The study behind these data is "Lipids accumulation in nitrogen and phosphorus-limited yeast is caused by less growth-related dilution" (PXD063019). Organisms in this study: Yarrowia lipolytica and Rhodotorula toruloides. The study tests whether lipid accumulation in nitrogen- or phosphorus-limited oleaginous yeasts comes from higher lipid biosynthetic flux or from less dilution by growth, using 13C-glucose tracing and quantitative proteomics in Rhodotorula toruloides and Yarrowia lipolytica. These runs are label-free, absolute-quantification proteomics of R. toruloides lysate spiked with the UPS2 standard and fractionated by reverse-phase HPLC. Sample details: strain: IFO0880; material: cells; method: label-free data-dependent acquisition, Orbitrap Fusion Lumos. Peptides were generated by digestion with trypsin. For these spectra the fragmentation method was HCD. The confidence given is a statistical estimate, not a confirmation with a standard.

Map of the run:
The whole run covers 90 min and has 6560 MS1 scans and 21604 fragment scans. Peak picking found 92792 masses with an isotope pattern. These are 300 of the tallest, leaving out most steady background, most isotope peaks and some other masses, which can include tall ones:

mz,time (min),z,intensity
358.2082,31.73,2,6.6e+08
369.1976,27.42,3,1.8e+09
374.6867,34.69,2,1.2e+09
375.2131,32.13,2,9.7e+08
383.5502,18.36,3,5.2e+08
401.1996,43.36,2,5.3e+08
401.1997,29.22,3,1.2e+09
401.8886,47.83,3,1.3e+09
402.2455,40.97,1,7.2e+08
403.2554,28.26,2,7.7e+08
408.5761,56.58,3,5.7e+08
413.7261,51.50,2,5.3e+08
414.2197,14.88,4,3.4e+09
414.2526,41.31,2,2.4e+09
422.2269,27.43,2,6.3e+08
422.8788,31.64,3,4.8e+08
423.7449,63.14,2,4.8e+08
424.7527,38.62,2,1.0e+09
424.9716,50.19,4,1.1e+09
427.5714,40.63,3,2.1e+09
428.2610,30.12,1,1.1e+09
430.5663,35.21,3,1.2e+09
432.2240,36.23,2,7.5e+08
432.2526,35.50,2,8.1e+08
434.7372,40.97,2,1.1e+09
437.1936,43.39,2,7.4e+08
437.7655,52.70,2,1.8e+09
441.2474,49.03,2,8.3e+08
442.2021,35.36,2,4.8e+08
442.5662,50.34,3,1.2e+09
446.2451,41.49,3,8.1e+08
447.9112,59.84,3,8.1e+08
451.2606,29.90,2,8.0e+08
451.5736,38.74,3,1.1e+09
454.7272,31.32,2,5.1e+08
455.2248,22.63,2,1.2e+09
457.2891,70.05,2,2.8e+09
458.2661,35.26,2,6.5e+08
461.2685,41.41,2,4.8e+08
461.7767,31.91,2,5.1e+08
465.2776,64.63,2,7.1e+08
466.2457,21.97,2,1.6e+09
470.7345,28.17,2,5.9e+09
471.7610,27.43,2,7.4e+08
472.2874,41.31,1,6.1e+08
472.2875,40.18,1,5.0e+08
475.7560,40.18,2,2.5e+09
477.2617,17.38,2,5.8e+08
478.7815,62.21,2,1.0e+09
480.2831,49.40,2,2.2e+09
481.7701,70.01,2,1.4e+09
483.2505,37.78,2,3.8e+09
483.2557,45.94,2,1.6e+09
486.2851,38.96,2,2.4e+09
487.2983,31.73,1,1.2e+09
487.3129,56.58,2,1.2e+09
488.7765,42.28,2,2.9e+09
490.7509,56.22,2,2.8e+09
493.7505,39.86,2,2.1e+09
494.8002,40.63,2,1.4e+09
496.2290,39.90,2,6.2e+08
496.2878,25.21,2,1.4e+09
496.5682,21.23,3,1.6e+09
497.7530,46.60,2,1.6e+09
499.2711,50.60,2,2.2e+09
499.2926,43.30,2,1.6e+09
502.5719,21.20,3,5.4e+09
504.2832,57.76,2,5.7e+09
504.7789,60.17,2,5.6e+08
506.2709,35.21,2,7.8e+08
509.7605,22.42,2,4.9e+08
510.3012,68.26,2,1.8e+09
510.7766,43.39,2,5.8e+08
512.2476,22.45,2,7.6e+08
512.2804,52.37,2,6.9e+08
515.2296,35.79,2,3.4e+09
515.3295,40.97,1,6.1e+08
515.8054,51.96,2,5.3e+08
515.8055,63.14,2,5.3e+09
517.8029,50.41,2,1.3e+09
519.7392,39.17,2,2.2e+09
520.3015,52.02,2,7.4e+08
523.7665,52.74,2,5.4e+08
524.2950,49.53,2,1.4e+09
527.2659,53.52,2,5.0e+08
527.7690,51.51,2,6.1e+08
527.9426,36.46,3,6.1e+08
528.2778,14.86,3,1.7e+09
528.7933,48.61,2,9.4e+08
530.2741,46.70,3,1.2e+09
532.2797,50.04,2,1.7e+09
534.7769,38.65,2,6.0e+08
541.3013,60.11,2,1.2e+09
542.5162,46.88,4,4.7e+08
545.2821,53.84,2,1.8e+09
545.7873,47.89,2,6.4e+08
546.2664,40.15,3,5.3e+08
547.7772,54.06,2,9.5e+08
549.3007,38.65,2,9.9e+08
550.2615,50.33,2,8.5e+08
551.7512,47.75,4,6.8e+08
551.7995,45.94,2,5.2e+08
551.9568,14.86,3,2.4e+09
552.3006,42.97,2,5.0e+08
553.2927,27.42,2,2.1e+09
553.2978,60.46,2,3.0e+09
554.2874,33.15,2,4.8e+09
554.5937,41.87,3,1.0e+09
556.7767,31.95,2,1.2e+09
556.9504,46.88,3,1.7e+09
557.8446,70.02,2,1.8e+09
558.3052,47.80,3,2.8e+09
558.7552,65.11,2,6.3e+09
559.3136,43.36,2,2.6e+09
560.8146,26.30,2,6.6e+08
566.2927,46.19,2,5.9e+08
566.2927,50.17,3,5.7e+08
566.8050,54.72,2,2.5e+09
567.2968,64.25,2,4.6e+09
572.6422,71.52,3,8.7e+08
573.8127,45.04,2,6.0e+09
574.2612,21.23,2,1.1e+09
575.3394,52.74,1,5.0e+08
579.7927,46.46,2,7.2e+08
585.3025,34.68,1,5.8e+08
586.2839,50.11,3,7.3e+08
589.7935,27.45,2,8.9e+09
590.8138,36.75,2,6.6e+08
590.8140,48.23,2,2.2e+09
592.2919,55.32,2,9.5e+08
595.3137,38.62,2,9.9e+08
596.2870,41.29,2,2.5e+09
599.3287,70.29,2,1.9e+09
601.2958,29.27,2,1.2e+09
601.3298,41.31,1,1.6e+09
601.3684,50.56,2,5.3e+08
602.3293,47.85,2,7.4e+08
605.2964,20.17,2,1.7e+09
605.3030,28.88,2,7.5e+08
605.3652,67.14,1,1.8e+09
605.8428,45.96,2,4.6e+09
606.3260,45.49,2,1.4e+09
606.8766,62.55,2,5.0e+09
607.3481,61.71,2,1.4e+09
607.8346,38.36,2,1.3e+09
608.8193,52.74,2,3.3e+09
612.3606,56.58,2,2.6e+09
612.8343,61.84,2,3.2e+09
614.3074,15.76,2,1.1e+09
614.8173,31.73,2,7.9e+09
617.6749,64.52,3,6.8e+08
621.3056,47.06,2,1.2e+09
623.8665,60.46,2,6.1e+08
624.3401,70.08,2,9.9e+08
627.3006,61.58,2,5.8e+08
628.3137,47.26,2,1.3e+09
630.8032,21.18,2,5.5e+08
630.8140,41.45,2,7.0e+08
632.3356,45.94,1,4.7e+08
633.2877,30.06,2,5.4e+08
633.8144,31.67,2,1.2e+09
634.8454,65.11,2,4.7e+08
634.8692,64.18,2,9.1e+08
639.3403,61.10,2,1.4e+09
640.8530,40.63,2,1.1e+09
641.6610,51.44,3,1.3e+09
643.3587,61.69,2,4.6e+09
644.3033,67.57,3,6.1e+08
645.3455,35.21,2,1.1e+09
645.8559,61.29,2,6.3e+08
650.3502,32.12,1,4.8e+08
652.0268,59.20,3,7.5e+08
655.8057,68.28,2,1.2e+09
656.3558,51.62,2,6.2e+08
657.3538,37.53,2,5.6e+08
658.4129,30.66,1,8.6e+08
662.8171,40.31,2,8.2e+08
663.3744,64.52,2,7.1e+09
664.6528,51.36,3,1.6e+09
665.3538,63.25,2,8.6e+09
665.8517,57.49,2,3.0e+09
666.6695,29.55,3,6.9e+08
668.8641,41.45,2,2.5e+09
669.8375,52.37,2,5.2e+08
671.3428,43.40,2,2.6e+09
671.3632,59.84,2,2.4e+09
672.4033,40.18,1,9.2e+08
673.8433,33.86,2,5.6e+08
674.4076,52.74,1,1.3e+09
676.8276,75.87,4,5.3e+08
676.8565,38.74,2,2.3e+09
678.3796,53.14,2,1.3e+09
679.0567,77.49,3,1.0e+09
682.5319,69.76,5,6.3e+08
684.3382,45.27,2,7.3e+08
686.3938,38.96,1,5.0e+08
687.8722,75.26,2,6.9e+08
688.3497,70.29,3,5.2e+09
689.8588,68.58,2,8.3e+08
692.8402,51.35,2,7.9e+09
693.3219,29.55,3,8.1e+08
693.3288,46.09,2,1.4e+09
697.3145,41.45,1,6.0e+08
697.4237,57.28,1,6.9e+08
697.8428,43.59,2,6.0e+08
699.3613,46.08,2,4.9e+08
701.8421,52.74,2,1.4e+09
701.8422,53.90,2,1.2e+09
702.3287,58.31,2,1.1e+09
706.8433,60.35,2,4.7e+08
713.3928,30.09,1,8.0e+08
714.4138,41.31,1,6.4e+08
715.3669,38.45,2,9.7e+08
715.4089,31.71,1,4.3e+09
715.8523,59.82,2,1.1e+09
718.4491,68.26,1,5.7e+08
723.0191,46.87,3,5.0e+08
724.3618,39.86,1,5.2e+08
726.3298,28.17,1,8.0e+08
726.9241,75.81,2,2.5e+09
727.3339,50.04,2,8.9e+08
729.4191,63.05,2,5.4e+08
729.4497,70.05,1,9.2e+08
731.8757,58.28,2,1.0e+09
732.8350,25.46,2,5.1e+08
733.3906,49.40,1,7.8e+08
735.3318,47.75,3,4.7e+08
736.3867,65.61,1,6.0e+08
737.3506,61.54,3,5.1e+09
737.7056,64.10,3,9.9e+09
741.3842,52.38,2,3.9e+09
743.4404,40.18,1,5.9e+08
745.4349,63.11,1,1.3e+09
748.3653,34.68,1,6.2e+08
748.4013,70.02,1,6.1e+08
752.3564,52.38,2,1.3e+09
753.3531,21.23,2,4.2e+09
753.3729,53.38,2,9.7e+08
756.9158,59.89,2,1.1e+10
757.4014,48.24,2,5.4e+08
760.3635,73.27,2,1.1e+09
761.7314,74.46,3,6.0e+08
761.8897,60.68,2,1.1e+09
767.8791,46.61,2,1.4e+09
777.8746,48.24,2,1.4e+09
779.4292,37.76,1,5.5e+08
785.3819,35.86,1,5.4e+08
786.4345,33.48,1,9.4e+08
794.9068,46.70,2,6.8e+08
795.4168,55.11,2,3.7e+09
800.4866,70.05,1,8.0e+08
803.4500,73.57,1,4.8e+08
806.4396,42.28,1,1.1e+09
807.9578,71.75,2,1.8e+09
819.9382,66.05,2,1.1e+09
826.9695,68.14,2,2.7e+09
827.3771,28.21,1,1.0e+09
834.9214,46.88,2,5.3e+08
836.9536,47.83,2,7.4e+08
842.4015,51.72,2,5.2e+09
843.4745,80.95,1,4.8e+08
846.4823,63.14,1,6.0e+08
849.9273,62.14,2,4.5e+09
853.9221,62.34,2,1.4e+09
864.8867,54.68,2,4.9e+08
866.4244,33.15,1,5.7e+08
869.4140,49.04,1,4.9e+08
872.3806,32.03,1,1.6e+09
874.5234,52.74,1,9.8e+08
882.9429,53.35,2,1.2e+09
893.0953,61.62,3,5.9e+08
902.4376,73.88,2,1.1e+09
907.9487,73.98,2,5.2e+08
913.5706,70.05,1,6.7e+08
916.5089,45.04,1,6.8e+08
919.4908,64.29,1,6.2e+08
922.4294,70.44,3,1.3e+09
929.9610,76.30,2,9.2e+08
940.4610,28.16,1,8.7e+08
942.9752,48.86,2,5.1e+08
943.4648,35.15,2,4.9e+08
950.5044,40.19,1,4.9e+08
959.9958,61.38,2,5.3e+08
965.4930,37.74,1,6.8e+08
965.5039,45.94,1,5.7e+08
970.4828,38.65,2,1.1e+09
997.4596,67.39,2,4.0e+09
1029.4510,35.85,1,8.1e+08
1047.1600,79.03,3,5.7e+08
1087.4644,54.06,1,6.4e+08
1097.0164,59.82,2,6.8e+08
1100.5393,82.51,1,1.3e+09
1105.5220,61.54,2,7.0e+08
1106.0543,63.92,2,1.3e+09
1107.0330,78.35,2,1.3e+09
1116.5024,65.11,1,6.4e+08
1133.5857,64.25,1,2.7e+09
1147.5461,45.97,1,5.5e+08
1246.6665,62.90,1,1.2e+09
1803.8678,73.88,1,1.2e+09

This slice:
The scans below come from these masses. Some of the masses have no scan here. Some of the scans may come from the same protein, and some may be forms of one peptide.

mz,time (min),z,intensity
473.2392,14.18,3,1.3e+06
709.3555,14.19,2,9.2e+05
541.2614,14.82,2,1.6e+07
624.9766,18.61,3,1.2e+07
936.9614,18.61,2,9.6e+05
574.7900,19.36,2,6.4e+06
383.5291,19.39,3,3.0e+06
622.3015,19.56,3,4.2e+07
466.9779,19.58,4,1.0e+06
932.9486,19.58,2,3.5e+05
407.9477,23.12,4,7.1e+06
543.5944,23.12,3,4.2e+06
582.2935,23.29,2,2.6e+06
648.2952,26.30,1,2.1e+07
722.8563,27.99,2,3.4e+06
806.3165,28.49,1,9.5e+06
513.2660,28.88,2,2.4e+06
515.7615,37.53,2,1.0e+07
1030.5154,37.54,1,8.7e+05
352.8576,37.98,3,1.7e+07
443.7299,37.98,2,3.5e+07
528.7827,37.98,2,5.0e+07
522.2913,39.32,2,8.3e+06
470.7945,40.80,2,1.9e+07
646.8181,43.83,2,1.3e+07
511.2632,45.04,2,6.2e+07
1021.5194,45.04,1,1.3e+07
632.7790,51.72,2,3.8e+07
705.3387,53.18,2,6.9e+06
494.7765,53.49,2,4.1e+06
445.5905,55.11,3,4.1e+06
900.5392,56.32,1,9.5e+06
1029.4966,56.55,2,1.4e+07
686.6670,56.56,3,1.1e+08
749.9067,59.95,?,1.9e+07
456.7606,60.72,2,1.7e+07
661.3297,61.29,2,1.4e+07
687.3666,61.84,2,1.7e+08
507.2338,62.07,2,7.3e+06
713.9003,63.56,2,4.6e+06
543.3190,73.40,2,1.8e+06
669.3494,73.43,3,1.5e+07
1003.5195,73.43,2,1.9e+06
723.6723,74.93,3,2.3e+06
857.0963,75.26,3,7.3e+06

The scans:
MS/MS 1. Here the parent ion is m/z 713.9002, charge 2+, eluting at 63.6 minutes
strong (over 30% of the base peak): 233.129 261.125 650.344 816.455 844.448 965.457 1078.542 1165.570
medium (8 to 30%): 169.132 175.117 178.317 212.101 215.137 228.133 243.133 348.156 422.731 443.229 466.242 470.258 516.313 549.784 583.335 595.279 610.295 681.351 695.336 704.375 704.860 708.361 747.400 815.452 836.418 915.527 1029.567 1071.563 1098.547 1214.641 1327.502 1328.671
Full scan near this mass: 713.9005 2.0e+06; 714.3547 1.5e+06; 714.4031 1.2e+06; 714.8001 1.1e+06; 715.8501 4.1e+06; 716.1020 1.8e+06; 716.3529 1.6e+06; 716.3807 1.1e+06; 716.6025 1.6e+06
Match: ELLNLPPPPPPDK
Match confidence: 0.99
Assigned peaks:
844.448	y8
650.344	y6
747.400	y7
215.137	a2
470.258	b4
243.133	b2
422.731	y8 2+
1071.563	y10
583.335	b5

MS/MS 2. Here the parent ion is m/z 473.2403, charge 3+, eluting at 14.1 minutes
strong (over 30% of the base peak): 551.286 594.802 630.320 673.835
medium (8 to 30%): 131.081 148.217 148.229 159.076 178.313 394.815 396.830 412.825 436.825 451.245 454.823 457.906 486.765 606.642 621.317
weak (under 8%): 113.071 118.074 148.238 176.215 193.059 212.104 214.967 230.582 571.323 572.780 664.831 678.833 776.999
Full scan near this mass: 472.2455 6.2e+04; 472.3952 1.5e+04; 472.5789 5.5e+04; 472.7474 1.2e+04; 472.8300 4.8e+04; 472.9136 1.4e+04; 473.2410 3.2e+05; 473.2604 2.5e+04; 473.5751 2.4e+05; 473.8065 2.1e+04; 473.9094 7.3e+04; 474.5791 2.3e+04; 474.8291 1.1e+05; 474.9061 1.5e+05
Match: ASASEASSRPTTPR
Match confidence: 0.98
Assigned peaks:
630.320	y12 2+
594.802	y11 2+
673.835	y13 2+
551.286	y10 2+
486.765	y9 2+
131.081	a2
159.076	b2
451.245	y8 2+
621.317	y12-H2O 2+
664.831	y13-H2O 2+
571.323	y5
212.104	b3-H2O

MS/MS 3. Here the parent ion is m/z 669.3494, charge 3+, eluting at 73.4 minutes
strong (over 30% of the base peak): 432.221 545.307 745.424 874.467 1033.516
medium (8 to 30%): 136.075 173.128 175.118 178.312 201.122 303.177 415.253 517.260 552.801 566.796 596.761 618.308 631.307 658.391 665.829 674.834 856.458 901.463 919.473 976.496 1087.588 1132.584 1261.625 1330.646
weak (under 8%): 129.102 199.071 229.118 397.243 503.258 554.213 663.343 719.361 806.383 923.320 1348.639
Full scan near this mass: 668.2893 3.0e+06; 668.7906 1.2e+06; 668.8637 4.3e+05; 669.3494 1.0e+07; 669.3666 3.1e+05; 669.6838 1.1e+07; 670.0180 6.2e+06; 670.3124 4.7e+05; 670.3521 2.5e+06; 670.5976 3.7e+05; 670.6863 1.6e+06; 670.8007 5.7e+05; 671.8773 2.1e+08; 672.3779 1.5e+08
Match: YFVHATSLGGVESLIEQR
Match confidence: 0.99
Assigned peaks:
1033.516	b10
545.307	y4
745.424	y6
874.467	y7
432.221	y3
1132.584	b11
658.391	y5
303.177	y2
856.458	y7-H2O
919.473	b8
566.796	b11 2+
901.463	b8-H2O
1330.646	b13-H2O
665.829	b13-H2O 2+
517.260	b10 2+
976.496	b9
674.834	b13 2+
136.075	immonium Y
175.118	y1
618.308	b5
1087.588	y10
1261.625	b12
806.383	b7
719.361	b6
229.118	internal VE
663.343	precursor-H2O 3+

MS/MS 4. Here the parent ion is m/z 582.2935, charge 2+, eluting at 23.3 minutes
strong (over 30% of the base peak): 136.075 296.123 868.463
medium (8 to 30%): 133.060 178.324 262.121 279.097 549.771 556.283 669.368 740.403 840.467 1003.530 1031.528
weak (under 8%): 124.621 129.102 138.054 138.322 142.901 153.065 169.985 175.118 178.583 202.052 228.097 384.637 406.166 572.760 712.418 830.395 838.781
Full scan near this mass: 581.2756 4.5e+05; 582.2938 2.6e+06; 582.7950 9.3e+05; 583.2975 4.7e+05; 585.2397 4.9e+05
Match: VRNGEIAQYN
Match confidence: 0.99
Assigned peaks:
868.463	b8
136.075	immonium Y
296.123	y2
133.060	y1
740.403	b7
1031.528	b9
669.368	b6
556.283	b5
1003.530	a9
840.467	a8
279.097	y2-NH3

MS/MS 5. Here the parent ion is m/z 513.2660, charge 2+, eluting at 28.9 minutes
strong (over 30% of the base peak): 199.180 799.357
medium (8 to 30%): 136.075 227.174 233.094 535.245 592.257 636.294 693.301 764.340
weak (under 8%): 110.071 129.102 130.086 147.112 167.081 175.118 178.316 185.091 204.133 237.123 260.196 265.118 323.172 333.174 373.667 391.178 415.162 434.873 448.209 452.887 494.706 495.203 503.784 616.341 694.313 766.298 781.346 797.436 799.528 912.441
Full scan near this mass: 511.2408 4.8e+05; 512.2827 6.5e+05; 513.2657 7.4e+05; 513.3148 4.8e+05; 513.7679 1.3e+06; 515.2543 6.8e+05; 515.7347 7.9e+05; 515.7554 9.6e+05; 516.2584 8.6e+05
Match: LIYTSTGDR
Match confidence: 0.99
Assigned peaks:
799.357	y7
199.180	a2
636.294	y6
227.174	b2
535.245	y5
136.075	immonium Y
448.209	y4
912.441	y8
175.118	y1
781.346	y7-H2O
265.118	internal YT
237.123	internal YT-CO
391.178	y7-H2O 2+

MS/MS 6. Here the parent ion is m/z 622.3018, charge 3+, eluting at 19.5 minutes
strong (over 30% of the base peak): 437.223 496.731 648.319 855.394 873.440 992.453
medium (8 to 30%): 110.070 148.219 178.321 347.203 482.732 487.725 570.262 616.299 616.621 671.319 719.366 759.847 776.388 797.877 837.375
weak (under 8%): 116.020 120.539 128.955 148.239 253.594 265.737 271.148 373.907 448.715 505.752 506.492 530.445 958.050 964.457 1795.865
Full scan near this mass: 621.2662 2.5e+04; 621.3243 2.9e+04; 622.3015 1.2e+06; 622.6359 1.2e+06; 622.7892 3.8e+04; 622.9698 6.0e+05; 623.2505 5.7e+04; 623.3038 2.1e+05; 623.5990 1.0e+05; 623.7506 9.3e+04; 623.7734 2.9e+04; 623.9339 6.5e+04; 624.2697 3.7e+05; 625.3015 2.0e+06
Match: NRPSDTPSHPGGLSDTAR
Match confidence: 0.90
Assigned peaks:
873.440	y9
437.223	y9 2+
992.453	b9
855.394	b8
496.731	b9 2+
648.319	y13 2+
570.262	b5
110.070	immonium H
776.388	y8
759.847	b15 2+
616.299	precursor-H2O 3+
347.203	y3
837.375	b8-H2O
797.877	y16 2+
487.725	b9-H2O 2+
719.366	y7
616.621	precursor-NH3 3+
964.457	a9
505.752	y10 2+
271.148	b2

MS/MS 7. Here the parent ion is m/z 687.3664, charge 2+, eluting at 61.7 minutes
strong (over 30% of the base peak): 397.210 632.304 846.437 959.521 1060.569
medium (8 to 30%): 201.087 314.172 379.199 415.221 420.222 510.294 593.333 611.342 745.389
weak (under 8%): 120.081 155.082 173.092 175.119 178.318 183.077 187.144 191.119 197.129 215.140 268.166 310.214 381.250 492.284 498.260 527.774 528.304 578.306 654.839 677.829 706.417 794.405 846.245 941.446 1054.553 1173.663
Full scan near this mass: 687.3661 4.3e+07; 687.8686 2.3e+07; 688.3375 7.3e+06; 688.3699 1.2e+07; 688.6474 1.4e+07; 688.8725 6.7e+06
Match: EAITITLPDGSTR
Match confidence: 0.99
Assigned peaks:
846.437	y8
632.304	y6
1060.569	y10
959.521	y9
397.210	b4-H2O
745.389	y7
201.087	b2
420.222	y4
415.221	b4
510.294	b5-H2O
314.172	b3
611.342	b6-H2O
215.140	internal IT
183.077	b2-H2O
187.144	internal IT-CO
1173.663	y11
197.129	internal IT-H2O
173.092	a2
528.304	b5
175.119	y1

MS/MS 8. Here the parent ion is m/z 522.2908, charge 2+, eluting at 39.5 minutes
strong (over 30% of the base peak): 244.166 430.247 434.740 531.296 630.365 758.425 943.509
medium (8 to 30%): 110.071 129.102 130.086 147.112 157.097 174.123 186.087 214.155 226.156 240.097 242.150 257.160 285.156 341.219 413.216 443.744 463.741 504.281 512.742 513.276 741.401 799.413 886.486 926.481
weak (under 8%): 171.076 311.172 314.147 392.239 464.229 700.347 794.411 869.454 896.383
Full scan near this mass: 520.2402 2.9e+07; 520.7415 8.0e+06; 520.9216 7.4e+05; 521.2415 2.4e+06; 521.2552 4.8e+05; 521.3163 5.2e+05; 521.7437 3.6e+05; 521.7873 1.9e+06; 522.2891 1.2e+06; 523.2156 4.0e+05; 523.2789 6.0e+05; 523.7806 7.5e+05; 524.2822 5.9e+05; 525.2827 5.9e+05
Match: VGQQVTWPK as its M+1 isotope
Match confidence: 0.99
Assigned peaks:
244.166	y2
943.509	y8
758.425	y6
434.740	y7-H2O 2+
630.365	y5
531.296	y4
430.247	y3
285.156	b3
147.112	y1
129.102	a2
157.097	b2
926.481	y8-NH3
413.216	b4
463.741	y8-NH3 2+
186.087	internal GQ
513.276	precursor-NH3 2+
886.486	y7
741.401	y6-NH3
130.086	y1-NH3
443.744	y7 2+
226.156	y2-H2O
257.160	a3
799.413	b7
314.147	internal GQQ
869.454	y7-NH3

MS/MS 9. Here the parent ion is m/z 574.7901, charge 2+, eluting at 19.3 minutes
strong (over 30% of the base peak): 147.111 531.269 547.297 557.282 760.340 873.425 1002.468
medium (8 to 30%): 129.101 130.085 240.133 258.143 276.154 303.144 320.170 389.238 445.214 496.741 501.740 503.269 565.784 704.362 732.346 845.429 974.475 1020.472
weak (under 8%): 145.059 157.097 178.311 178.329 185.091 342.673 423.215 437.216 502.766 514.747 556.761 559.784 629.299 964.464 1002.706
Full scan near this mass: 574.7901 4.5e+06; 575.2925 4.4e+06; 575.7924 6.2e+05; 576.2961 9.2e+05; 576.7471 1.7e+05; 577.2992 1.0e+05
Match: SGSGRPSMLEK
Match confidence: 0.98
Assigned peaks:
1002.468	b10
873.425	b9
531.269	y10 2+
147.111	y1
760.340	b8
129.101	y1-H2O
845.429	a9
258.143	y2-H2O
565.784	precursor-H2O 2+
276.154	y2
130.085	y1-NH3
974.475	a10
445.214	b5
732.346	a8
704.362	y6
389.238	y3
501.740	b10 2+
502.766	y9 2+
629.299	b7
145.059	b2
437.216	b9 2+
185.091	internal PS
157.097	internal PS-CO

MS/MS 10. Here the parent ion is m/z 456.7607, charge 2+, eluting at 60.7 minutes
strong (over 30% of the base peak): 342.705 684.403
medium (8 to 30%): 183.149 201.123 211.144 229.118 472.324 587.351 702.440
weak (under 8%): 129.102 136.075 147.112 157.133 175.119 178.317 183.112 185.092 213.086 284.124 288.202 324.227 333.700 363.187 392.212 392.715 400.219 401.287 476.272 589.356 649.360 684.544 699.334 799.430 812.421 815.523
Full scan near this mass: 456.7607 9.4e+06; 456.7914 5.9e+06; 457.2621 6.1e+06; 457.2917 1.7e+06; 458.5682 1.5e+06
Match: LDPDALLR
Match confidence: 0.99
Assigned peaks:
342.705	y6 2+
684.403	y6
587.351	y5
472.324	y4
229.118	b2
201.123	a2
213.086	internal DP
799.430	y7
185.092	internal DP-CO
401.287	y3
400.219	y7 2+
175.119	y1
288.202	y2
333.700	y6-H2O 2+
284.124	internal PDA

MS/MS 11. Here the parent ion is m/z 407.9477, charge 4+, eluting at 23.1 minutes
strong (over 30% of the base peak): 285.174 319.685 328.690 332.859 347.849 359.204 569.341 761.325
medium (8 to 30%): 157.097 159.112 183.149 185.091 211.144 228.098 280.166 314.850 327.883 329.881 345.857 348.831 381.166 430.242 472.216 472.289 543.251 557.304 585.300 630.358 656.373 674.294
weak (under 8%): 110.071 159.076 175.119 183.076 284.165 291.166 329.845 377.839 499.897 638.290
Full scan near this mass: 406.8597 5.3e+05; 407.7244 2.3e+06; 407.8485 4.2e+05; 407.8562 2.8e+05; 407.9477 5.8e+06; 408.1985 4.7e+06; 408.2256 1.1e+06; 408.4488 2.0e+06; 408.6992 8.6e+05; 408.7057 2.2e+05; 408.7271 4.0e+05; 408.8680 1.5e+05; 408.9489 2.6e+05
Match: LGREEPSVSMDHSGK
Match confidence: 0.90
Assigned peaks:
761.325	y7
585.300	b5
381.166	y7 2+
348.831	y10 3+
543.251	y5
557.304	a5
674.294	y6
291.166	y3
110.071	immonium H

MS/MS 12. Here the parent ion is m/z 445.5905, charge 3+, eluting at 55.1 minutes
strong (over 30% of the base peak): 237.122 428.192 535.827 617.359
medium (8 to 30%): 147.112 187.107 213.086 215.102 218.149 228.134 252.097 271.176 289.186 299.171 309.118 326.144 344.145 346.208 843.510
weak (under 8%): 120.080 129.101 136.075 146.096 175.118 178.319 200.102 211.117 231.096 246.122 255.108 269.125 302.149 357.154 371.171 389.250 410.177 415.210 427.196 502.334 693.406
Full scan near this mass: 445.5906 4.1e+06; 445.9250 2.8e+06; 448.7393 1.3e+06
Match: TYARPPFILTR
Match confidence: 0.99
Assigned peaks:
535.827	y9 2+
617.359	y10 2+
237.122	a2
843.510	y7
120.080	immonium F
136.075	immonium Y
502.334	y4
389.250	y3
175.118	y1

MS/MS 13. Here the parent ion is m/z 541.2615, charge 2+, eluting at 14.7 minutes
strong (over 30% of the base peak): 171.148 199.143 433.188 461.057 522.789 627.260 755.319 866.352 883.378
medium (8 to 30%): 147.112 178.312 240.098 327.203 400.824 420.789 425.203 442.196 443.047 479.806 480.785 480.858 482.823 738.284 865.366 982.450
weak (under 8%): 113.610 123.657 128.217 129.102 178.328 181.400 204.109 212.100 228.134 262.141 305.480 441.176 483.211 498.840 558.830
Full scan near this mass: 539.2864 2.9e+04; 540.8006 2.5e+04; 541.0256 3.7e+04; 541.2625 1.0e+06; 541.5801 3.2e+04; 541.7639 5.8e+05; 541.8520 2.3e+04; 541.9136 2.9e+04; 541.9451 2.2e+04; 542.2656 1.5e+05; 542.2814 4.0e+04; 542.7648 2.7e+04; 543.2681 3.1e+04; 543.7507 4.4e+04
Match: VVQQSDYDK
Match confidence: 0.99
Assigned peaks:
883.378	y7
171.148	a2
866.352	y7-NH3
433.188	y7-H2O 2+
199.143	b2
627.260	y5
755.319	y6
865.366	y7-H2O
982.450	y8
442.196	y7 2+
425.203	y3
327.203	b3
738.284	y6-NH3
147.112	y1
483.211	y8-NH3 2+
262.141	y2
228.134	internal VQ
129.102	y1-H2O

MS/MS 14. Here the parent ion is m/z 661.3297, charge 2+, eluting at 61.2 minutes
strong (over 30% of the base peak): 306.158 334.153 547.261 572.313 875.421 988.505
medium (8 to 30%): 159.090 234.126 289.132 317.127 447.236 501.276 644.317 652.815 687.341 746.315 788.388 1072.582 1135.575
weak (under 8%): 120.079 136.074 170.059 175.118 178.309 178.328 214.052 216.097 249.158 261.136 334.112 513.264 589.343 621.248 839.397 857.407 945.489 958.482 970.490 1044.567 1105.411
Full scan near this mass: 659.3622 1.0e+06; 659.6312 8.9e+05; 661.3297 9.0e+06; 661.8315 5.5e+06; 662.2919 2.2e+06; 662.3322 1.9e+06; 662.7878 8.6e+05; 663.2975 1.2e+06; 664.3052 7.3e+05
Match: WFLSTDAPSAAR
Match confidence: 0.99
Assigned peaks:
988.505	y10
875.421	y9
306.158	a2
334.153	b2
572.313	y6
501.276	y5
788.388	y8
687.341	y7
1135.575	y11
159.090	immonium W
652.815	precursor-NH3 2+
447.236	b3
175.118	y1
120.079	immonium F
857.407	y9-H2O
970.490	y10-H2O

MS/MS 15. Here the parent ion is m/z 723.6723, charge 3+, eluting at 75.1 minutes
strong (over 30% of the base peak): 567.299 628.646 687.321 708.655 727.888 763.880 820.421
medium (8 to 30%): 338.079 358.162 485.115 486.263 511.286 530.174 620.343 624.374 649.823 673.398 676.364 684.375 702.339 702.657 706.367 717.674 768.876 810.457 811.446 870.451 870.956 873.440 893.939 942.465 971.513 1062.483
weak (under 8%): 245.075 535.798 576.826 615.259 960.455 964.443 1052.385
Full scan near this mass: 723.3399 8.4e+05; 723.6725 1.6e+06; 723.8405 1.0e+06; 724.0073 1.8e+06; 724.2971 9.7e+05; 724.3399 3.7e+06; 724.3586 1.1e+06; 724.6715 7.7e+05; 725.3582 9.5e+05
Match: C(+125.05)GPM(+15.99)IDLC(+125.05)VGPHIPHTGR
Match confidence: 0.99
Assigned peaks:
763.880	y13 2+
628.646	y16 3+
820.421	y14 2+
567.299	y5
706.367	y12 2+
942.465	y16 2+
702.339	precursor-CH4SO 3+
893.939	y15 2+
649.823	y11 2+
530.174	b4
486.263	y9 2+
717.674	precursor-H2O 3+
971.513	y9
535.798	y10 2+

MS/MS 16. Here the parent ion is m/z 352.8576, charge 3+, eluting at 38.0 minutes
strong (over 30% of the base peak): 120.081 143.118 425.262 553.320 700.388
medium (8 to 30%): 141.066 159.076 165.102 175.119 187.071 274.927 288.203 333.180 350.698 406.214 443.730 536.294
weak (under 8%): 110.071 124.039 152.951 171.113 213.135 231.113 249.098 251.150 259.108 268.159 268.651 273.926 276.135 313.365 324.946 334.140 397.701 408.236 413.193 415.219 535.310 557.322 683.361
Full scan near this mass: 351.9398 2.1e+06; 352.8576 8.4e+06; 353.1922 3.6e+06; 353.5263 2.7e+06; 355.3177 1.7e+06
Match: GIGEFQHLR
Match confidence: 0.99
Assigned peaks:
143.118	a2
120.081	immonium F
425.262	y3
700.388	y5
553.320	y4
443.730	y7 2+
175.119	y1
350.698	y5 2+
288.203	y2
159.076	internal GE-CO
187.071	internal GE
536.294	y4-NH3
406.214	y6-H2O 2+
276.135	internal FQ
268.651	y4-NH3 2+
213.135	y3 2+
110.071	immonium H
171.113	b2
683.361	y5-NH3
408.236	y3-NH3
413.193	internal FQH
535.310	y4-H2O
415.219	y6 2+
251.150	internal HL
334.140	internal GEF

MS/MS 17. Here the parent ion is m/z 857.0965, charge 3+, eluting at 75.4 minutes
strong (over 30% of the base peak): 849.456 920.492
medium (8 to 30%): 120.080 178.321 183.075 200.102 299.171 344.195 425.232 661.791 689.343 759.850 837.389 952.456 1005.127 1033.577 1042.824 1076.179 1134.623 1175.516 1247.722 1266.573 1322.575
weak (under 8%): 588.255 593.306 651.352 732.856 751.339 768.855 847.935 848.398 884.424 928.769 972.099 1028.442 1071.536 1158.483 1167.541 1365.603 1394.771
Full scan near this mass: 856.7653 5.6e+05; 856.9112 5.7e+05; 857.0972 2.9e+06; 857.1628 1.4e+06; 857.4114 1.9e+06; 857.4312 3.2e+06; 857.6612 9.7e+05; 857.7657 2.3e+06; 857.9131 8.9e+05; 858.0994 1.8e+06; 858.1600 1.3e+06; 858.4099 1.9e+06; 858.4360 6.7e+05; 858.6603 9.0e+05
Match: ANSGPNTNGSQFFITLAPTPHLER
Match confidence: 0.90
Assigned peaks:
849.456	y7
920.492	y8
1134.623	y10
425.232	y7 2+
120.080	immonium F
1175.516	b12
1033.577	y9
1322.575	b13
1028.442	b11
651.352	y5
1394.771	y12
1158.483	b12-NH3

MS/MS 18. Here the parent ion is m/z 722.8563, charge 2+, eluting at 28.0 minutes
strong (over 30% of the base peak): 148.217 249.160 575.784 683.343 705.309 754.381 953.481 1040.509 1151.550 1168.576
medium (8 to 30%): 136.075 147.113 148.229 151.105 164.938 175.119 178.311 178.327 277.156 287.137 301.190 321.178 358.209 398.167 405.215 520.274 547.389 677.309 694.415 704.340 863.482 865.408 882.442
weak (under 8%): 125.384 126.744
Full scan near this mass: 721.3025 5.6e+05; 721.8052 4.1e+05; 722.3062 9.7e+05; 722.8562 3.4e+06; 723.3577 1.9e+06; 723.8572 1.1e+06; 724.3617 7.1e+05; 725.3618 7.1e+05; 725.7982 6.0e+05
Match: YIQSAQAYAQSSK
Match confidence: 0.99
Assigned peaks:
1040.509	y10
249.160	a2
575.784	y11-H2O 2+
1168.576	y11
1151.550	y11-NH3
683.343	y6
754.381	y7
953.481	y9
136.075	immonium Y
882.442	y8
405.215	b3
277.156	b2
520.274	y5
287.137	internal QSA
865.408	y8-NH3
321.178	y3
147.113	y1

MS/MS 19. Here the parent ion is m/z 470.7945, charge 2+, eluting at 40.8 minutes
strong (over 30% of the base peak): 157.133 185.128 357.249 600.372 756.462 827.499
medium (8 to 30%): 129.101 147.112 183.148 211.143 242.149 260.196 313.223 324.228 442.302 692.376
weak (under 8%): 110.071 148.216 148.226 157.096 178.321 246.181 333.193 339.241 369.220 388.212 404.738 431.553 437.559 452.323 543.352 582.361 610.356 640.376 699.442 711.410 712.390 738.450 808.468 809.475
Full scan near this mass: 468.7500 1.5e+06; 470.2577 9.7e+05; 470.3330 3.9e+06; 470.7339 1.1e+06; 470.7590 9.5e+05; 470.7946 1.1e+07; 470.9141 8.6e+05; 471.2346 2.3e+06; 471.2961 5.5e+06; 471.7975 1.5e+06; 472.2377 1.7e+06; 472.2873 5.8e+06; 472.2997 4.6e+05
Match: IAGVGTPVVK
Match confidence: 0.99
Assigned peaks:
756.462	y8
827.499	y9
600.372	y6
157.133	a2
185.128	b2
442.302	y4
242.149	b3
129.101	y1-H2O
147.112	y1
699.442	y7
738.450	y8-H2O
582.361	y6-H2O
157.096	internal GV
246.181	y2
543.352	y5

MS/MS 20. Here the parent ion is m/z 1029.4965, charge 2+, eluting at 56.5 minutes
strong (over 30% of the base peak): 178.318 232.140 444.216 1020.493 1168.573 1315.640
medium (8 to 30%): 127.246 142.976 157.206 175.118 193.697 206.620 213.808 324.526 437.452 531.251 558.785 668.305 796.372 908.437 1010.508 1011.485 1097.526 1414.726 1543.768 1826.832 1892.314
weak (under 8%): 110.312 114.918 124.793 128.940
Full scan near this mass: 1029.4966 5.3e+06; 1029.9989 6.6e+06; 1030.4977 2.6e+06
Match: ELGNTEVFASTLQHSPN(+0.98)GR
Match confidence: 0.99
Assigned peaks:
1020.493	precursor-H2O 2+
1315.640	y12
232.140	y2
1168.573	y11
444.216	y4
531.251	y5
1097.526	y10
668.305	y6
796.372	y7
1414.726	y13
908.437	y17 2+
1010.508	y9
1826.832	b17
1543.768	y14
175.118	y1

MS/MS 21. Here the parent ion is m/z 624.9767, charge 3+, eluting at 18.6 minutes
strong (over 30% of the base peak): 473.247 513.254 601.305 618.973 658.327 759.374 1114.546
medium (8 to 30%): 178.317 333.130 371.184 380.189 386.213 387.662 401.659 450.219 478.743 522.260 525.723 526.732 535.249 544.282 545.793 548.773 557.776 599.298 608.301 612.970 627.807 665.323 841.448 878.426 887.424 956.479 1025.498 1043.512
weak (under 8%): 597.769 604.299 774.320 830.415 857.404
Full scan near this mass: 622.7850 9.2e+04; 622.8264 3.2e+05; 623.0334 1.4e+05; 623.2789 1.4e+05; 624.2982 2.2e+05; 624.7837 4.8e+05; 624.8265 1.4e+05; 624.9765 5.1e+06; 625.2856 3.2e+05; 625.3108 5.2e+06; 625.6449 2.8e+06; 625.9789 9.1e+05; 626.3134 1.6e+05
Match: VGASRPTTADSATGGASPGGR
Match confidence: 0.99
Assigned peaks:
658.327	y8
618.973	precursor-H2O 3+
759.374	y9
601.305	y7
1114.546	b12
473.247	y5
513.254	b11-H2O 2+
386.213	y4
956.479	b10
522.260	b11 2+
608.301	b13 2+
548.773	b12-H2O 2+
887.424	y20 2+
544.282	y6
1043.512	b11
478.743	b10 2+
380.189	y9 2+
878.426	y20-H2O 2+
627.807	b14-H2O 2+
665.323	b15 2+
599.298	b13-H2O 2+
841.448	b9
450.219	y11-H2O 2+
1025.498	b11-H2O
557.776	b12 2+
371.184	y9-H2O 2+
830.415	y10

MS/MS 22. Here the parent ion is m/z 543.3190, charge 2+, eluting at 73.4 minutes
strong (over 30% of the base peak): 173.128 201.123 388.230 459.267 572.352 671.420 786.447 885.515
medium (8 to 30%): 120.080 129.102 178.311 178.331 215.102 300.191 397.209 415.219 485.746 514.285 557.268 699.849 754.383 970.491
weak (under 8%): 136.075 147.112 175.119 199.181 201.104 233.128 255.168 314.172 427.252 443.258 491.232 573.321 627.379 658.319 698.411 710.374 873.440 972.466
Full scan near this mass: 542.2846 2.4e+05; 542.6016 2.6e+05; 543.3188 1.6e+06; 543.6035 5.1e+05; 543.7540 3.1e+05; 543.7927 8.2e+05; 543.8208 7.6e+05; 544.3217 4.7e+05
Match: SLVDVLAGGVR
Match confidence: 0.99
Assigned peaks:
786.447	y8
885.515	y9
201.123	b2
173.128	a2
572.352	y6
459.267	y5
671.420	y7
388.230	y4
415.219	b4
300.191	b3
397.209	b4-H2O
514.285	b5
215.102	internal VD
175.119	y1
314.172	internal VDV
427.252	internal LVDV
443.258	y9 2+
698.411	b7

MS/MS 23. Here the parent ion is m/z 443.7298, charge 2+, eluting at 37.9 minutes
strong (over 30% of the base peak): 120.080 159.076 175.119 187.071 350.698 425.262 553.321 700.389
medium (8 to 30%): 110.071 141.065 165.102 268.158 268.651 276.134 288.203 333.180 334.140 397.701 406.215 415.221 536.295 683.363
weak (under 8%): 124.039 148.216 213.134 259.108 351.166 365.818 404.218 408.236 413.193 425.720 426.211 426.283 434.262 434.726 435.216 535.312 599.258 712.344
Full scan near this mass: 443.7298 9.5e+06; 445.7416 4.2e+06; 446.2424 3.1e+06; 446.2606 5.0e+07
Compared with scan 16, the neutral mass is about 170.11 Da lighter. The two peak together, so the shorter may have broken off the longer in the ion source. The peaks in common include scan 16's y1, y2, y3, y4, y5, y5 2+ and y6 2+.
Match: GEFQHLR
Match confidence: 0.99
Assigned peaks:
700.389	y5
425.262	y3
350.698	y5 2+
553.321	y4
120.080	immonium F
159.076	a2
175.119	y1
187.071	b2
288.203	y2
406.215	y6-H2O 2+
276.134	internal FQ
536.295	y4-NH3
415.221	y6 2+
683.363	y5-NH3
110.071	immonium H
268.651	y4-NH3 2+
334.140	b3
435.216	precursor-NH3 2+
599.258	b5
434.726	precursor-H2O 2+
408.236	y3-NH3
712.344	b6
535.312	y4-H2O
413.193	internal FQH

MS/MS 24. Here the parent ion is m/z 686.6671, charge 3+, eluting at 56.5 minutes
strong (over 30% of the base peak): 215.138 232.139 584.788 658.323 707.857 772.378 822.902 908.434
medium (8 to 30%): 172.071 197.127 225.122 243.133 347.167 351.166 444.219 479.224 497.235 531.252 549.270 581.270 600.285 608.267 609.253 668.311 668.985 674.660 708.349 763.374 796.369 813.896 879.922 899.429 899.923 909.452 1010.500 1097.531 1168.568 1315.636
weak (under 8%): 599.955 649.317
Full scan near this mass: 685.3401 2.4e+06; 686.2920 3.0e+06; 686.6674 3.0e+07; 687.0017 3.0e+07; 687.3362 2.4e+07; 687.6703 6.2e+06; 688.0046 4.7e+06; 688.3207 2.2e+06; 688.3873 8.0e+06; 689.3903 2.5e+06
The same neutral mass as scan 20, in a different charge state and at about the same time. The peaks in common include that scan's y5, y6, y7, y9, y10, y11, y12 and y17 2+.
Match: ELGNTEVFASTLQHSPN(+0.98)GR
Match confidence: 0.99
Assigned peaks:
658.323	y12 2+
908.434	y17 2+
707.857	y13 2+
215.138	a2
772.378	y14 2+
822.902	y15 2+
232.139	y2
584.788	y11 2+
444.219	y4
668.311	y6
531.252	y5
549.270	y10 2+
497.235	b5-H2O
225.122	b2-H2O
1097.531	y10
1315.636	y12
796.369	y7
899.923	y17-NH3 2+
879.922	y16 2+
1168.568	y11
899.429	y17-H2O 2+
763.374	y14-H2O 2+
243.133	b2
909.452	y8
813.896	y15-H2O 2+
172.071	internal GN
1010.500	y9
347.167	y3
649.317	y12-H2O 2+

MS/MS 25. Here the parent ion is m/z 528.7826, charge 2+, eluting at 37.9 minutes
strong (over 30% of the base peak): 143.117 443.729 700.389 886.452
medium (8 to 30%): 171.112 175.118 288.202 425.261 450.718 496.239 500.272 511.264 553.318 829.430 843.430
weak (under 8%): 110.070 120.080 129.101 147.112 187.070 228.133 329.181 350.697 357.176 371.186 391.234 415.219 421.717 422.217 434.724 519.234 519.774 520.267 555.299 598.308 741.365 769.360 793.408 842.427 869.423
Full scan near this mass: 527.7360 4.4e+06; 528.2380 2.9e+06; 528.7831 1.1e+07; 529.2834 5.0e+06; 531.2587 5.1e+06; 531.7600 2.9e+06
The same neutral mass as scan 16, in a different charge state and at about the same time. Shared peaks include that scan's y1, y2, y3, y4, y5, y5 2+, y6 2+ and y7 2+.
Match: GIGEFQHLR
Match confidence: 0.99
Assigned peaks:
886.452	y7
143.117	a2
443.729	y7 2+
700.389	y5
425.261	y3
553.318	y4
175.118	y1
171.112	b2
829.430	y6
288.202	y2
500.272	y8 2+
228.133	b3
350.697	y5 2+
187.070	internal GE
741.365	a7
120.080	immonium F
357.176	b4
110.070	immonium H
415.219	y6 2+
869.423	y7-NH3
434.724	y7-H2O 2+
769.360	b7
519.774	precursor-H2O 2+
329.181	a4
520.267	precursor-NH3 2+

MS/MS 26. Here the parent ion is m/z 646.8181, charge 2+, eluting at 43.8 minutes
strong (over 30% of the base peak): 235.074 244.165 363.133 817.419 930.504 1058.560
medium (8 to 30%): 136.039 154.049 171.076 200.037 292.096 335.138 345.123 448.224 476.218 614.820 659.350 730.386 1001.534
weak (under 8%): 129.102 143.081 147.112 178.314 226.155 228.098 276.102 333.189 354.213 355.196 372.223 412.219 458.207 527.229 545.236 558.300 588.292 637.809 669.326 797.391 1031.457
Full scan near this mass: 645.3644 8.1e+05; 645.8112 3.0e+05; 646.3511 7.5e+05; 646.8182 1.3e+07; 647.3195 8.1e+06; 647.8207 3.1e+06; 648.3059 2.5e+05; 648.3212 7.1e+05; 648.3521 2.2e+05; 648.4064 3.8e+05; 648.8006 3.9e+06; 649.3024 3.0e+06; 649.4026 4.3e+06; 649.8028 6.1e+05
Match: SM(+15.99)GALSATWQPK
Match confidence: 0.99
Assigned peaks:
1058.560	y10
817.419	y7
930.504	y8
235.074	b2
244.165	y2
363.133	b4
730.386	y6
292.096	b3
614.820	precursor-CH4SO 2+
335.138	a4
659.350	y5
476.218	b5
1001.534	y9
171.076	b2-CH4SO
345.123	b4-H2O
448.224	a5
372.223	y3
355.196	y3-NH3
558.300	y4
637.809	precursor-H2O 2+
458.207	b5-H2O
1031.457	b10-H2O
545.236	b6-H2O
354.213	y3-H2O
226.155	y2-H2O
129.102	y1-H2O
147.112	y1
276.102	internal M(+15.99)GA
412.219	b5-CH4SO
228.098	b3-CH4SO

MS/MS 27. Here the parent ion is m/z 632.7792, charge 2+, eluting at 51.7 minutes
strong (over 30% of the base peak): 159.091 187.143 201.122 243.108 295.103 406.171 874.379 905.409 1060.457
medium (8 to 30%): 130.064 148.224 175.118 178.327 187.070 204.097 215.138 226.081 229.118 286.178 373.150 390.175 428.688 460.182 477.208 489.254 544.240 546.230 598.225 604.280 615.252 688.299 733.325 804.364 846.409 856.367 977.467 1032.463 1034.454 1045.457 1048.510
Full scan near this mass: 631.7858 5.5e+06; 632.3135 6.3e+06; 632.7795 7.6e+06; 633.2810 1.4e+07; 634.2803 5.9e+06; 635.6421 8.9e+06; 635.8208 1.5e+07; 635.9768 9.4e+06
Match: RNDGTGSWWNA as its M+1 isotope
Match confidence: 0.85
Other possibilities: another sequence or form, 0.15
Assigned peaks:
874.379	b8
159.091	immonium W
1060.457	b9
688.299	b7
204.097	y2
1032.463	a9
373.150	y3-NH3
390.175	y3
428.688	b8-H2O 2+
187.070	y2-NH3
856.367	b8-H2O
544.240	b5

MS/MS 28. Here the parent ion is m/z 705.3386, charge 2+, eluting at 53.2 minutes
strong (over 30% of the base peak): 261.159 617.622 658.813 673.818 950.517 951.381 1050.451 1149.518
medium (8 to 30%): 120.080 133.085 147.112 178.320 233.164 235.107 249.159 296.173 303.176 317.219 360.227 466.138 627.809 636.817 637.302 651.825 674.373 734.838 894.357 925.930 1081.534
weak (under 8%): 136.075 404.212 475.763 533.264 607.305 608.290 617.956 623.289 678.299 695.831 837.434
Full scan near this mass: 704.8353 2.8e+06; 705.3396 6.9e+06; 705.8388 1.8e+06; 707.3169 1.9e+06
Match: IFVVGSEEMDQR
Match confidence: 0.99
Assigned peaks:
951.381	y8
1050.451	y9
261.159	b2
1149.518	y10
233.164	a2
360.227	b3
303.176	y2
894.357	y7
120.080	immonium F

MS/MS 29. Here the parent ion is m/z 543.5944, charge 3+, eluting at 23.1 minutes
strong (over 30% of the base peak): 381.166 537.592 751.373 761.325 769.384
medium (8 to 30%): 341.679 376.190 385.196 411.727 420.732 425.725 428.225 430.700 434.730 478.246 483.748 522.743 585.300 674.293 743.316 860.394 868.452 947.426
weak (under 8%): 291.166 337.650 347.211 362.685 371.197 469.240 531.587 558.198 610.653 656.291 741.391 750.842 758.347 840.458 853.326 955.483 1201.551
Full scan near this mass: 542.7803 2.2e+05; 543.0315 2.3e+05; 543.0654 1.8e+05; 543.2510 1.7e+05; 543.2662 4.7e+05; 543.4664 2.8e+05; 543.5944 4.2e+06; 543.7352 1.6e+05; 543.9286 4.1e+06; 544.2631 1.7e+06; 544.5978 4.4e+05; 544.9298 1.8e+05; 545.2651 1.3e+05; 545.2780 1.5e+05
Same neutral mass as scan 11, at another charge and at about the same time. Shared peaks include that scan's b5, y3, y6, y7 and y7 2+.
Match: LGREEPSVSMDHSGK
Match confidence: 0.99
Assigned peaks:
761.325	y7
769.384	b7
751.373	b7-H2O
537.592	precursor-H2O 3+
381.166	y7 2+
585.300	b5
674.293	y6
868.452	b8
385.196	b7 2+
860.394	y8
376.190	b7-H2O 2+
341.679	b6 2+
428.225	y4
425.725	b8-H2O 2+
743.316	y7-H2O
478.246	b9 2+
430.700	y8 2+
434.730	b8 2+
947.426	y9
522.743	y10 2+
840.458	a8
291.166	y3
955.483	b9
1201.551	b11
758.347	y14 2+
337.650	y6 2+
469.240	b9-H2O 2+
741.391	a7

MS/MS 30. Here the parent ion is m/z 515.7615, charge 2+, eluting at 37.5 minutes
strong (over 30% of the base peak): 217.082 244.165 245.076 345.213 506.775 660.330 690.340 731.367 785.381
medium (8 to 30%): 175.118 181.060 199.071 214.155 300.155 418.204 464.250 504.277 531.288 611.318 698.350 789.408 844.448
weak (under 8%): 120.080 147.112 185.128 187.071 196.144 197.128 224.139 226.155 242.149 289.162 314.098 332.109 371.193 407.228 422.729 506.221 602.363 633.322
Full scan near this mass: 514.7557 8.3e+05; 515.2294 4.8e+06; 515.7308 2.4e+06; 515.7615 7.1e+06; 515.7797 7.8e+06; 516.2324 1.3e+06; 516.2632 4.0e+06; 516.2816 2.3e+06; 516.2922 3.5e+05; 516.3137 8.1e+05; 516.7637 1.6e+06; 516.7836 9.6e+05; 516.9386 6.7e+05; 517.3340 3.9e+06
Match: ADIAELENR
Match confidence: 0.98
Assigned peaks:
731.367	y6
660.330	y5
531.288	y4
300.155	b3
844.448	y7
418.204	y3
175.118	y1
289.162	y2
187.071	b2
371.193	b4
422.729	y7 2+
Likely also present: DESSFGYPK, 2+, precursor 515.23. Ions: y1 147.112, y2 244.165, b2 245.076, b3 332.109, y3 407.228, y4 464.250, y5 611.318, y6 698.350, y7 785.381

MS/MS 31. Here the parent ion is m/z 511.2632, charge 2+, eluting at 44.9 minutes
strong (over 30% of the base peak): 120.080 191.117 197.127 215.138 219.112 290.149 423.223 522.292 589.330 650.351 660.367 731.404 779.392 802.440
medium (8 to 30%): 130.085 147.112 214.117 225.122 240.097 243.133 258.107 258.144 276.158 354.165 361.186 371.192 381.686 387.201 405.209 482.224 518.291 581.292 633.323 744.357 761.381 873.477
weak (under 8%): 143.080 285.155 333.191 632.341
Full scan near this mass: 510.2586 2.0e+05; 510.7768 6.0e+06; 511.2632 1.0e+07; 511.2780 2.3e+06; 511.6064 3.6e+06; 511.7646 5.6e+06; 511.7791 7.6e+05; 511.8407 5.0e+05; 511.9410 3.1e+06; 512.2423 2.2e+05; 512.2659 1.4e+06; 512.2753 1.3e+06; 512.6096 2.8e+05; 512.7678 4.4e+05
Match: ELEQVFEK
Match confidence: 0.99
Assigned peaks:
779.392	y6
120.080	immonium F
423.223	y3
522.292	y4
215.138	a2
650.351	y5
147.112	y1
276.158	y2
225.122	b2-H2O
633.323	y5-NH3
482.224	b4-H2O
354.165	b3-H2O
761.381	y6-H2O
581.292	b5-H2O
240.097	internal EQ-H2O
381.686	y6-NH3 2+
258.144	y2-H2O
258.107	internal EQ
243.133	b2
405.209	y3-H2O
371.192	internal LEQ
130.085	y1-NH3
632.341	y5-H2O
Likely also present: FAAAAALETR, 2+, precursor 510.78. Ions: b2 219.112, b3 290.149, b4 361.186, y4 518.291, y5 589.330, y6 660.367, y7 731.404, y8 802.440, y9 873.477

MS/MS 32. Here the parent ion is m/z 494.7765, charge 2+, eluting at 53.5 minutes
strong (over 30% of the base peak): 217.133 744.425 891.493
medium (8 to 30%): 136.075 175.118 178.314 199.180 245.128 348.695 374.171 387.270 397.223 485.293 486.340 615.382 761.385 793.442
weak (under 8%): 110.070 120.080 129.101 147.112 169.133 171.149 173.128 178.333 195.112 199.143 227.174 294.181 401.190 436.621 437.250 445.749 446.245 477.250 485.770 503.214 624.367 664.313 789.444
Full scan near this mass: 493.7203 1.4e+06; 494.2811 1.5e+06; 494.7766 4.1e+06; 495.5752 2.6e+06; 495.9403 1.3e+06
Match: PFEEVVLR
Match confidence: 0.99
Assigned peaks:
744.425	y6
891.493	y7
217.133	a2
615.382	y5
245.128	b2
486.340	y4
175.118	y1
387.270	y3
374.171	b3
503.214	b4
120.080	immonium F
199.143	internal VV
171.149	internal VV-CO
485.770	precursor-H2O 2+

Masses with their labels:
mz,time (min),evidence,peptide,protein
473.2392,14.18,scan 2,ASASEASSRPTTPR,BY PROTMAP: gi|342319308|gb|EGU11257.1| Nuclear pore complex protein [Rhodotorula glutinis ATCC 204091] (A0A0K3C7R5)
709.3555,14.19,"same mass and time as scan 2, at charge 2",ASASEASSRPTTPR,BY PROTMAP: gi|342319308|gb|EGU11257.1| Nuclear pore complex protein [Rhodotorula glutinis ATCC 204091] (A0A0K3C7R5)
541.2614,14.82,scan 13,VVQQSDYDK,"Threonine--tRNA ligase, cytoplasmic (A0A2T0A512)"
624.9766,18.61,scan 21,VGASRPTTADSATGGASPGGR,BY PROTMAP: gi|342319308|gb|EGU11257.1| Nuclear pore complex protein [Rhodotorula glutinis ATCC 204091] (A0A0K3C7R5)
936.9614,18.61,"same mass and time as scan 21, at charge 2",VGASRPTTADSATGGASPGGR,BY PROTMAP: gi|342319308|gb|EGU11257.1| Nuclear pore complex protein [Rhodotorula glutinis ATCC 204091] (A0A0K3C7R5)
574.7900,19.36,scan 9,SGSGRPSMLEK,Uncharacterized protein (A0A0K3CQ82)
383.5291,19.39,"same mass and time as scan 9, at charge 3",SGSGRPSMLEK,Uncharacterized protein (A0A0K3CQ82)
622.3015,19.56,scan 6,NRPSDTPSHPGGLSDTAR,Pre-mRNA-splicing factor ATP-dependent RNA helicase PRP16 (A0A0K3CHJ6)
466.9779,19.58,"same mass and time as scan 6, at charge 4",NRPSDTPSHPGGLSDTAR,Pre-mRNA-splicing factor ATP-dependent RNA helicase PRP16 (A0A0K3CHJ6)
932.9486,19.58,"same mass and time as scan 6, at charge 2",NRPSDTPSHPGGLSDTAR,Pre-mRNA-splicing factor ATP-dependent RNA helicase PRP16 (A0A0K3CHJ6)
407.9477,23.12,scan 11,LGREEPSVSMDHSGK,Coatomer subunit beta' (A0A0K3C6U5)
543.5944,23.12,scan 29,LGREEPSVSMDHSGK,Coatomer subunit beta' (A0A0K3C6U5)
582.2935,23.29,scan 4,VRNGEIAQYN,"Threonine--tRNA ligase, cytoplasmic (A0A2T0A512)"
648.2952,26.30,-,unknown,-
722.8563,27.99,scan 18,YIQSAQAYAQSSK,BY PROTMAP: gi|472586959|gb|EMS24458.1| vacuolar protein sorting protein DigA [Rhodosporidium toruloides NP11] gi|647394857|emb|CDR36091.1| RHTO0S01e14070g1_1 [Rhodosporidium toruloides] (A0A0K3CGV2)
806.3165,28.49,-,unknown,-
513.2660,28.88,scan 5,LIYTSTGDR,Coatomer subunit beta' (A0A0K3C6U5)
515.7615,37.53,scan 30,ADIAELENR,BY PROTMAP: gi|472586959|gb|EMS24458.1| vacuolar protein sorting protein DigA [Rhodosporidium toruloides NP11] gi|647394857|emb|CDR36091.1| RHTO0S01e14070g1_1 [Rhodosporidium toruloides] (A0A0K3CGV2)
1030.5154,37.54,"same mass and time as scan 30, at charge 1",ADIAELENR,BY PROTMAP: gi|472586959|gb|EMS24458.1| vacuolar protein sorting protein DigA [Rhodosporidium toruloides NP11] gi|647394857|emb|CDR36091.1| RHTO0S01e14070g1_1 [Rhodosporidium toruloides] (A0A0K3CGV2)
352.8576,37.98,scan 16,GIGEFQHLR,Pre-mRNA-splicing factor ATP-dependent RNA helicase PRP16 (A0A0K3CHJ6)
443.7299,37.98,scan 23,GEFQHLR,Pre-mRNA-splicing factor ATP-dependent RNA helicase PRP16 (A0A0K3CHJ6)
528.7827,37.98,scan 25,GIGEFQHLR,Pre-mRNA-splicing factor ATP-dependent RNA helicase PRP16 (A0A0K3CHJ6)
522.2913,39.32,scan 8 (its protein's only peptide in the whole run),VGQQVTWPK as its M+1 isotope,FGENESH: predicted gene_11.49 protein (A0A0K3CLW1) (rests on one peptide)
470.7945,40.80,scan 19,IAGVGTPVVK,Pre-mRNA-splicing factor ATP-dependent RNA helicase PRP16 (A0A0K3CHJ6)
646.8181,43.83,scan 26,SM(+15.99)GALSATWQPK,acetylornithine transaminase (A0A2T0A927)
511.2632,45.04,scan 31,ELEQVFEK,BY PROTMAP: gi|342319308|gb|EGU11257.1| Nuclear pore complex protein [Rhodotorula glutinis ATCC 204091] (A0A0K3C7R5)
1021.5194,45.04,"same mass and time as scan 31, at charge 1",ELEQVFEK,BY PROTMAP: gi|342319308|gb|EGU11257.1| Nuclear pore complex protein [Rhodotorula glutinis ATCC 204091] (A0A0K3C7R5)
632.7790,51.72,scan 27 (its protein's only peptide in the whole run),RNDGTGSWWNA as its M+1 isotope,Uncharacterized protein (A0A0K3C9L1) (rests on one peptide)
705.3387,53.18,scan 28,IFVVGSEEMDQR,"Threonine--tRNA ligase, cytoplasmic (A0A2T0A512)"
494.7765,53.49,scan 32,PFEEVVLR,BY PROTMAP: gi|472586959|gb|EMS24458.1| vacuolar protein sorting protein DigA [Rhodosporidium toruloides NP11] gi|647394857|emb|CDR36091.1| RHTO0S01e14070g1_1 [Rhodosporidium toruloides] (A0A0K3CGV2)
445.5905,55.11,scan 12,TYARPPFILTR,acetylornithine transaminase (A0A2T0A927)
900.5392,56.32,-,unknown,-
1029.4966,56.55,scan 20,ELGNTEVFASTLQHSPN(+0.98)GR,Coatomer subunit beta' (A0A0K3C6U5)
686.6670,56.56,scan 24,ELGNTEVFASTLQHSPN(+0.98)GR,Coatomer subunit beta' (A0A0K3C6U5)
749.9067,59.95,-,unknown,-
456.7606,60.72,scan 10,LDPDALLR,BY PROTMAP: gi|342319308|gb|EGU11257.1| Nuclear pore complex protein [Rhodotorula glutinis ATCC 204091] (A0A0K3C7R5)
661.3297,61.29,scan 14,WFLSTDAPSAAR,BY PROTMAP: gi|342319308|gb|EGU11257.1| Nuclear pore complex protein [Rhodotorula glutinis ATCC 204091] (A0A0K3C7R5)
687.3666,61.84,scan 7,EAITITLPDGSTR,"Threonine--tRNA ligase, cytoplasmic (A0A2T0A512)"
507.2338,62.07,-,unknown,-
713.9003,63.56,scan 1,ELLNLPPPPPPDK,Uncharacterized protein (A0A0K3CQ82)
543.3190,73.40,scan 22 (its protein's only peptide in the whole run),SLVDVLAGGVR,Uncharacterized protein (A0A0K3C9L1) (rests on one peptide)
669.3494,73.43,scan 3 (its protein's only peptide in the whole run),YFVHATSLGGVESLIEQR,Cystathionine gamma-synthase (A0A2T0A462) (rests on one peptide)
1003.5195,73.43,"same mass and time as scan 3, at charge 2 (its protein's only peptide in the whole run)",YFVHATSLGGVESLIEQR,Cystathionine gamma-synthase (A0A2T0A462) (rests on one peptide)
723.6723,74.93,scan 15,C(+125.05)GPM(+15.99)IDLC(+125.05)VGPHIPHTGR,"Threonine--tRNA ligase, cytoplasmic (A0A2T0A512)"
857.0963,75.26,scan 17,ANSGPNTNGSQFFITLAPTPHLER,Peptidyl-prolyl cis-trans isomerase (A0A0K3CLQ2)

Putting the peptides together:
- Scans 1 and 9: 2 peptides of Uncharacterized protein (FGENESH: predicted gene_14.248, A0A0K3CQ82). These scans cover residues 46-58 and 213-223 of its 607 residues.
- Scans 2, 10, 14, 21 and 31: 5 peptides of BY PROTMAP: gi|342319308|gb|EGU11257.1| Nuclear pore complex protein [Rhodotorula glutinis ATCC 204091] (FGENESH: predicted gene_1.734, A0A0K3C7R5). These scans cover residues 157-164, 357-364, 579-590, 1579-1599 and 2390-2403 of its 2763 residues.
- Scans 4, 7, 13, 15 and 28: 5 peptides of Threonine--tRNA ligase, cytoplasmic (AAT19DRAFT_15848, A0A2T0A512). These scans cover residues 127-139, 240-248, 302-319, 716-725 and 727-738 of its 781 residues.
- Scans 5, 11, 20, 24 and 29: 3 peptides of Coatomer subunit beta' (FGENESH: predicted gene_1.424, A0A0K3C6U5). These scans cover residues 298-312, 346-364 and 704-712 of its 900 residues.
- Scans 6, 16, 19, 23 and 25: 4 peptides of Pre-mRNA-splicing factor ATP-dependent RNA helicase PRP16 (FGENESH: predicted gene_8.129, A0A0K3CHJ6). These scans cover residues 186-203, 1167-1175 and 1286-1295 of its 1303 residues.
- Scans 12 and 26: 2 peptides of acetylornithine transaminase (AAT19DRAFT_14878, A0A2T0A927). These scans cover residues 72-82 and 233-244 of its 500 residues.
- Scans 18, 30 and 32: 3 peptides of BY PROTMAP: gi|472586959|gb|EMS24458.1| vacuolar protein sorting protein DigA [Rhodosporidium toruloides NP11] gi|647394857|emb|CDR36091.1| RHTO0S01e14070g1_1 [Rhodosporidium toruloides] (FGENESH: predicted gene_9.141, A0A0K3CGV2). These scans cover residues 527-547 and 935-943 of its 1140 residues.
- Scans 22 and 27: 2 peptides of Uncharacterized protein (FGENESH: predicted gene_2.347, A0A0K3C9L1). These scans cover residues 464-474 and 723-733 of its 733 residues.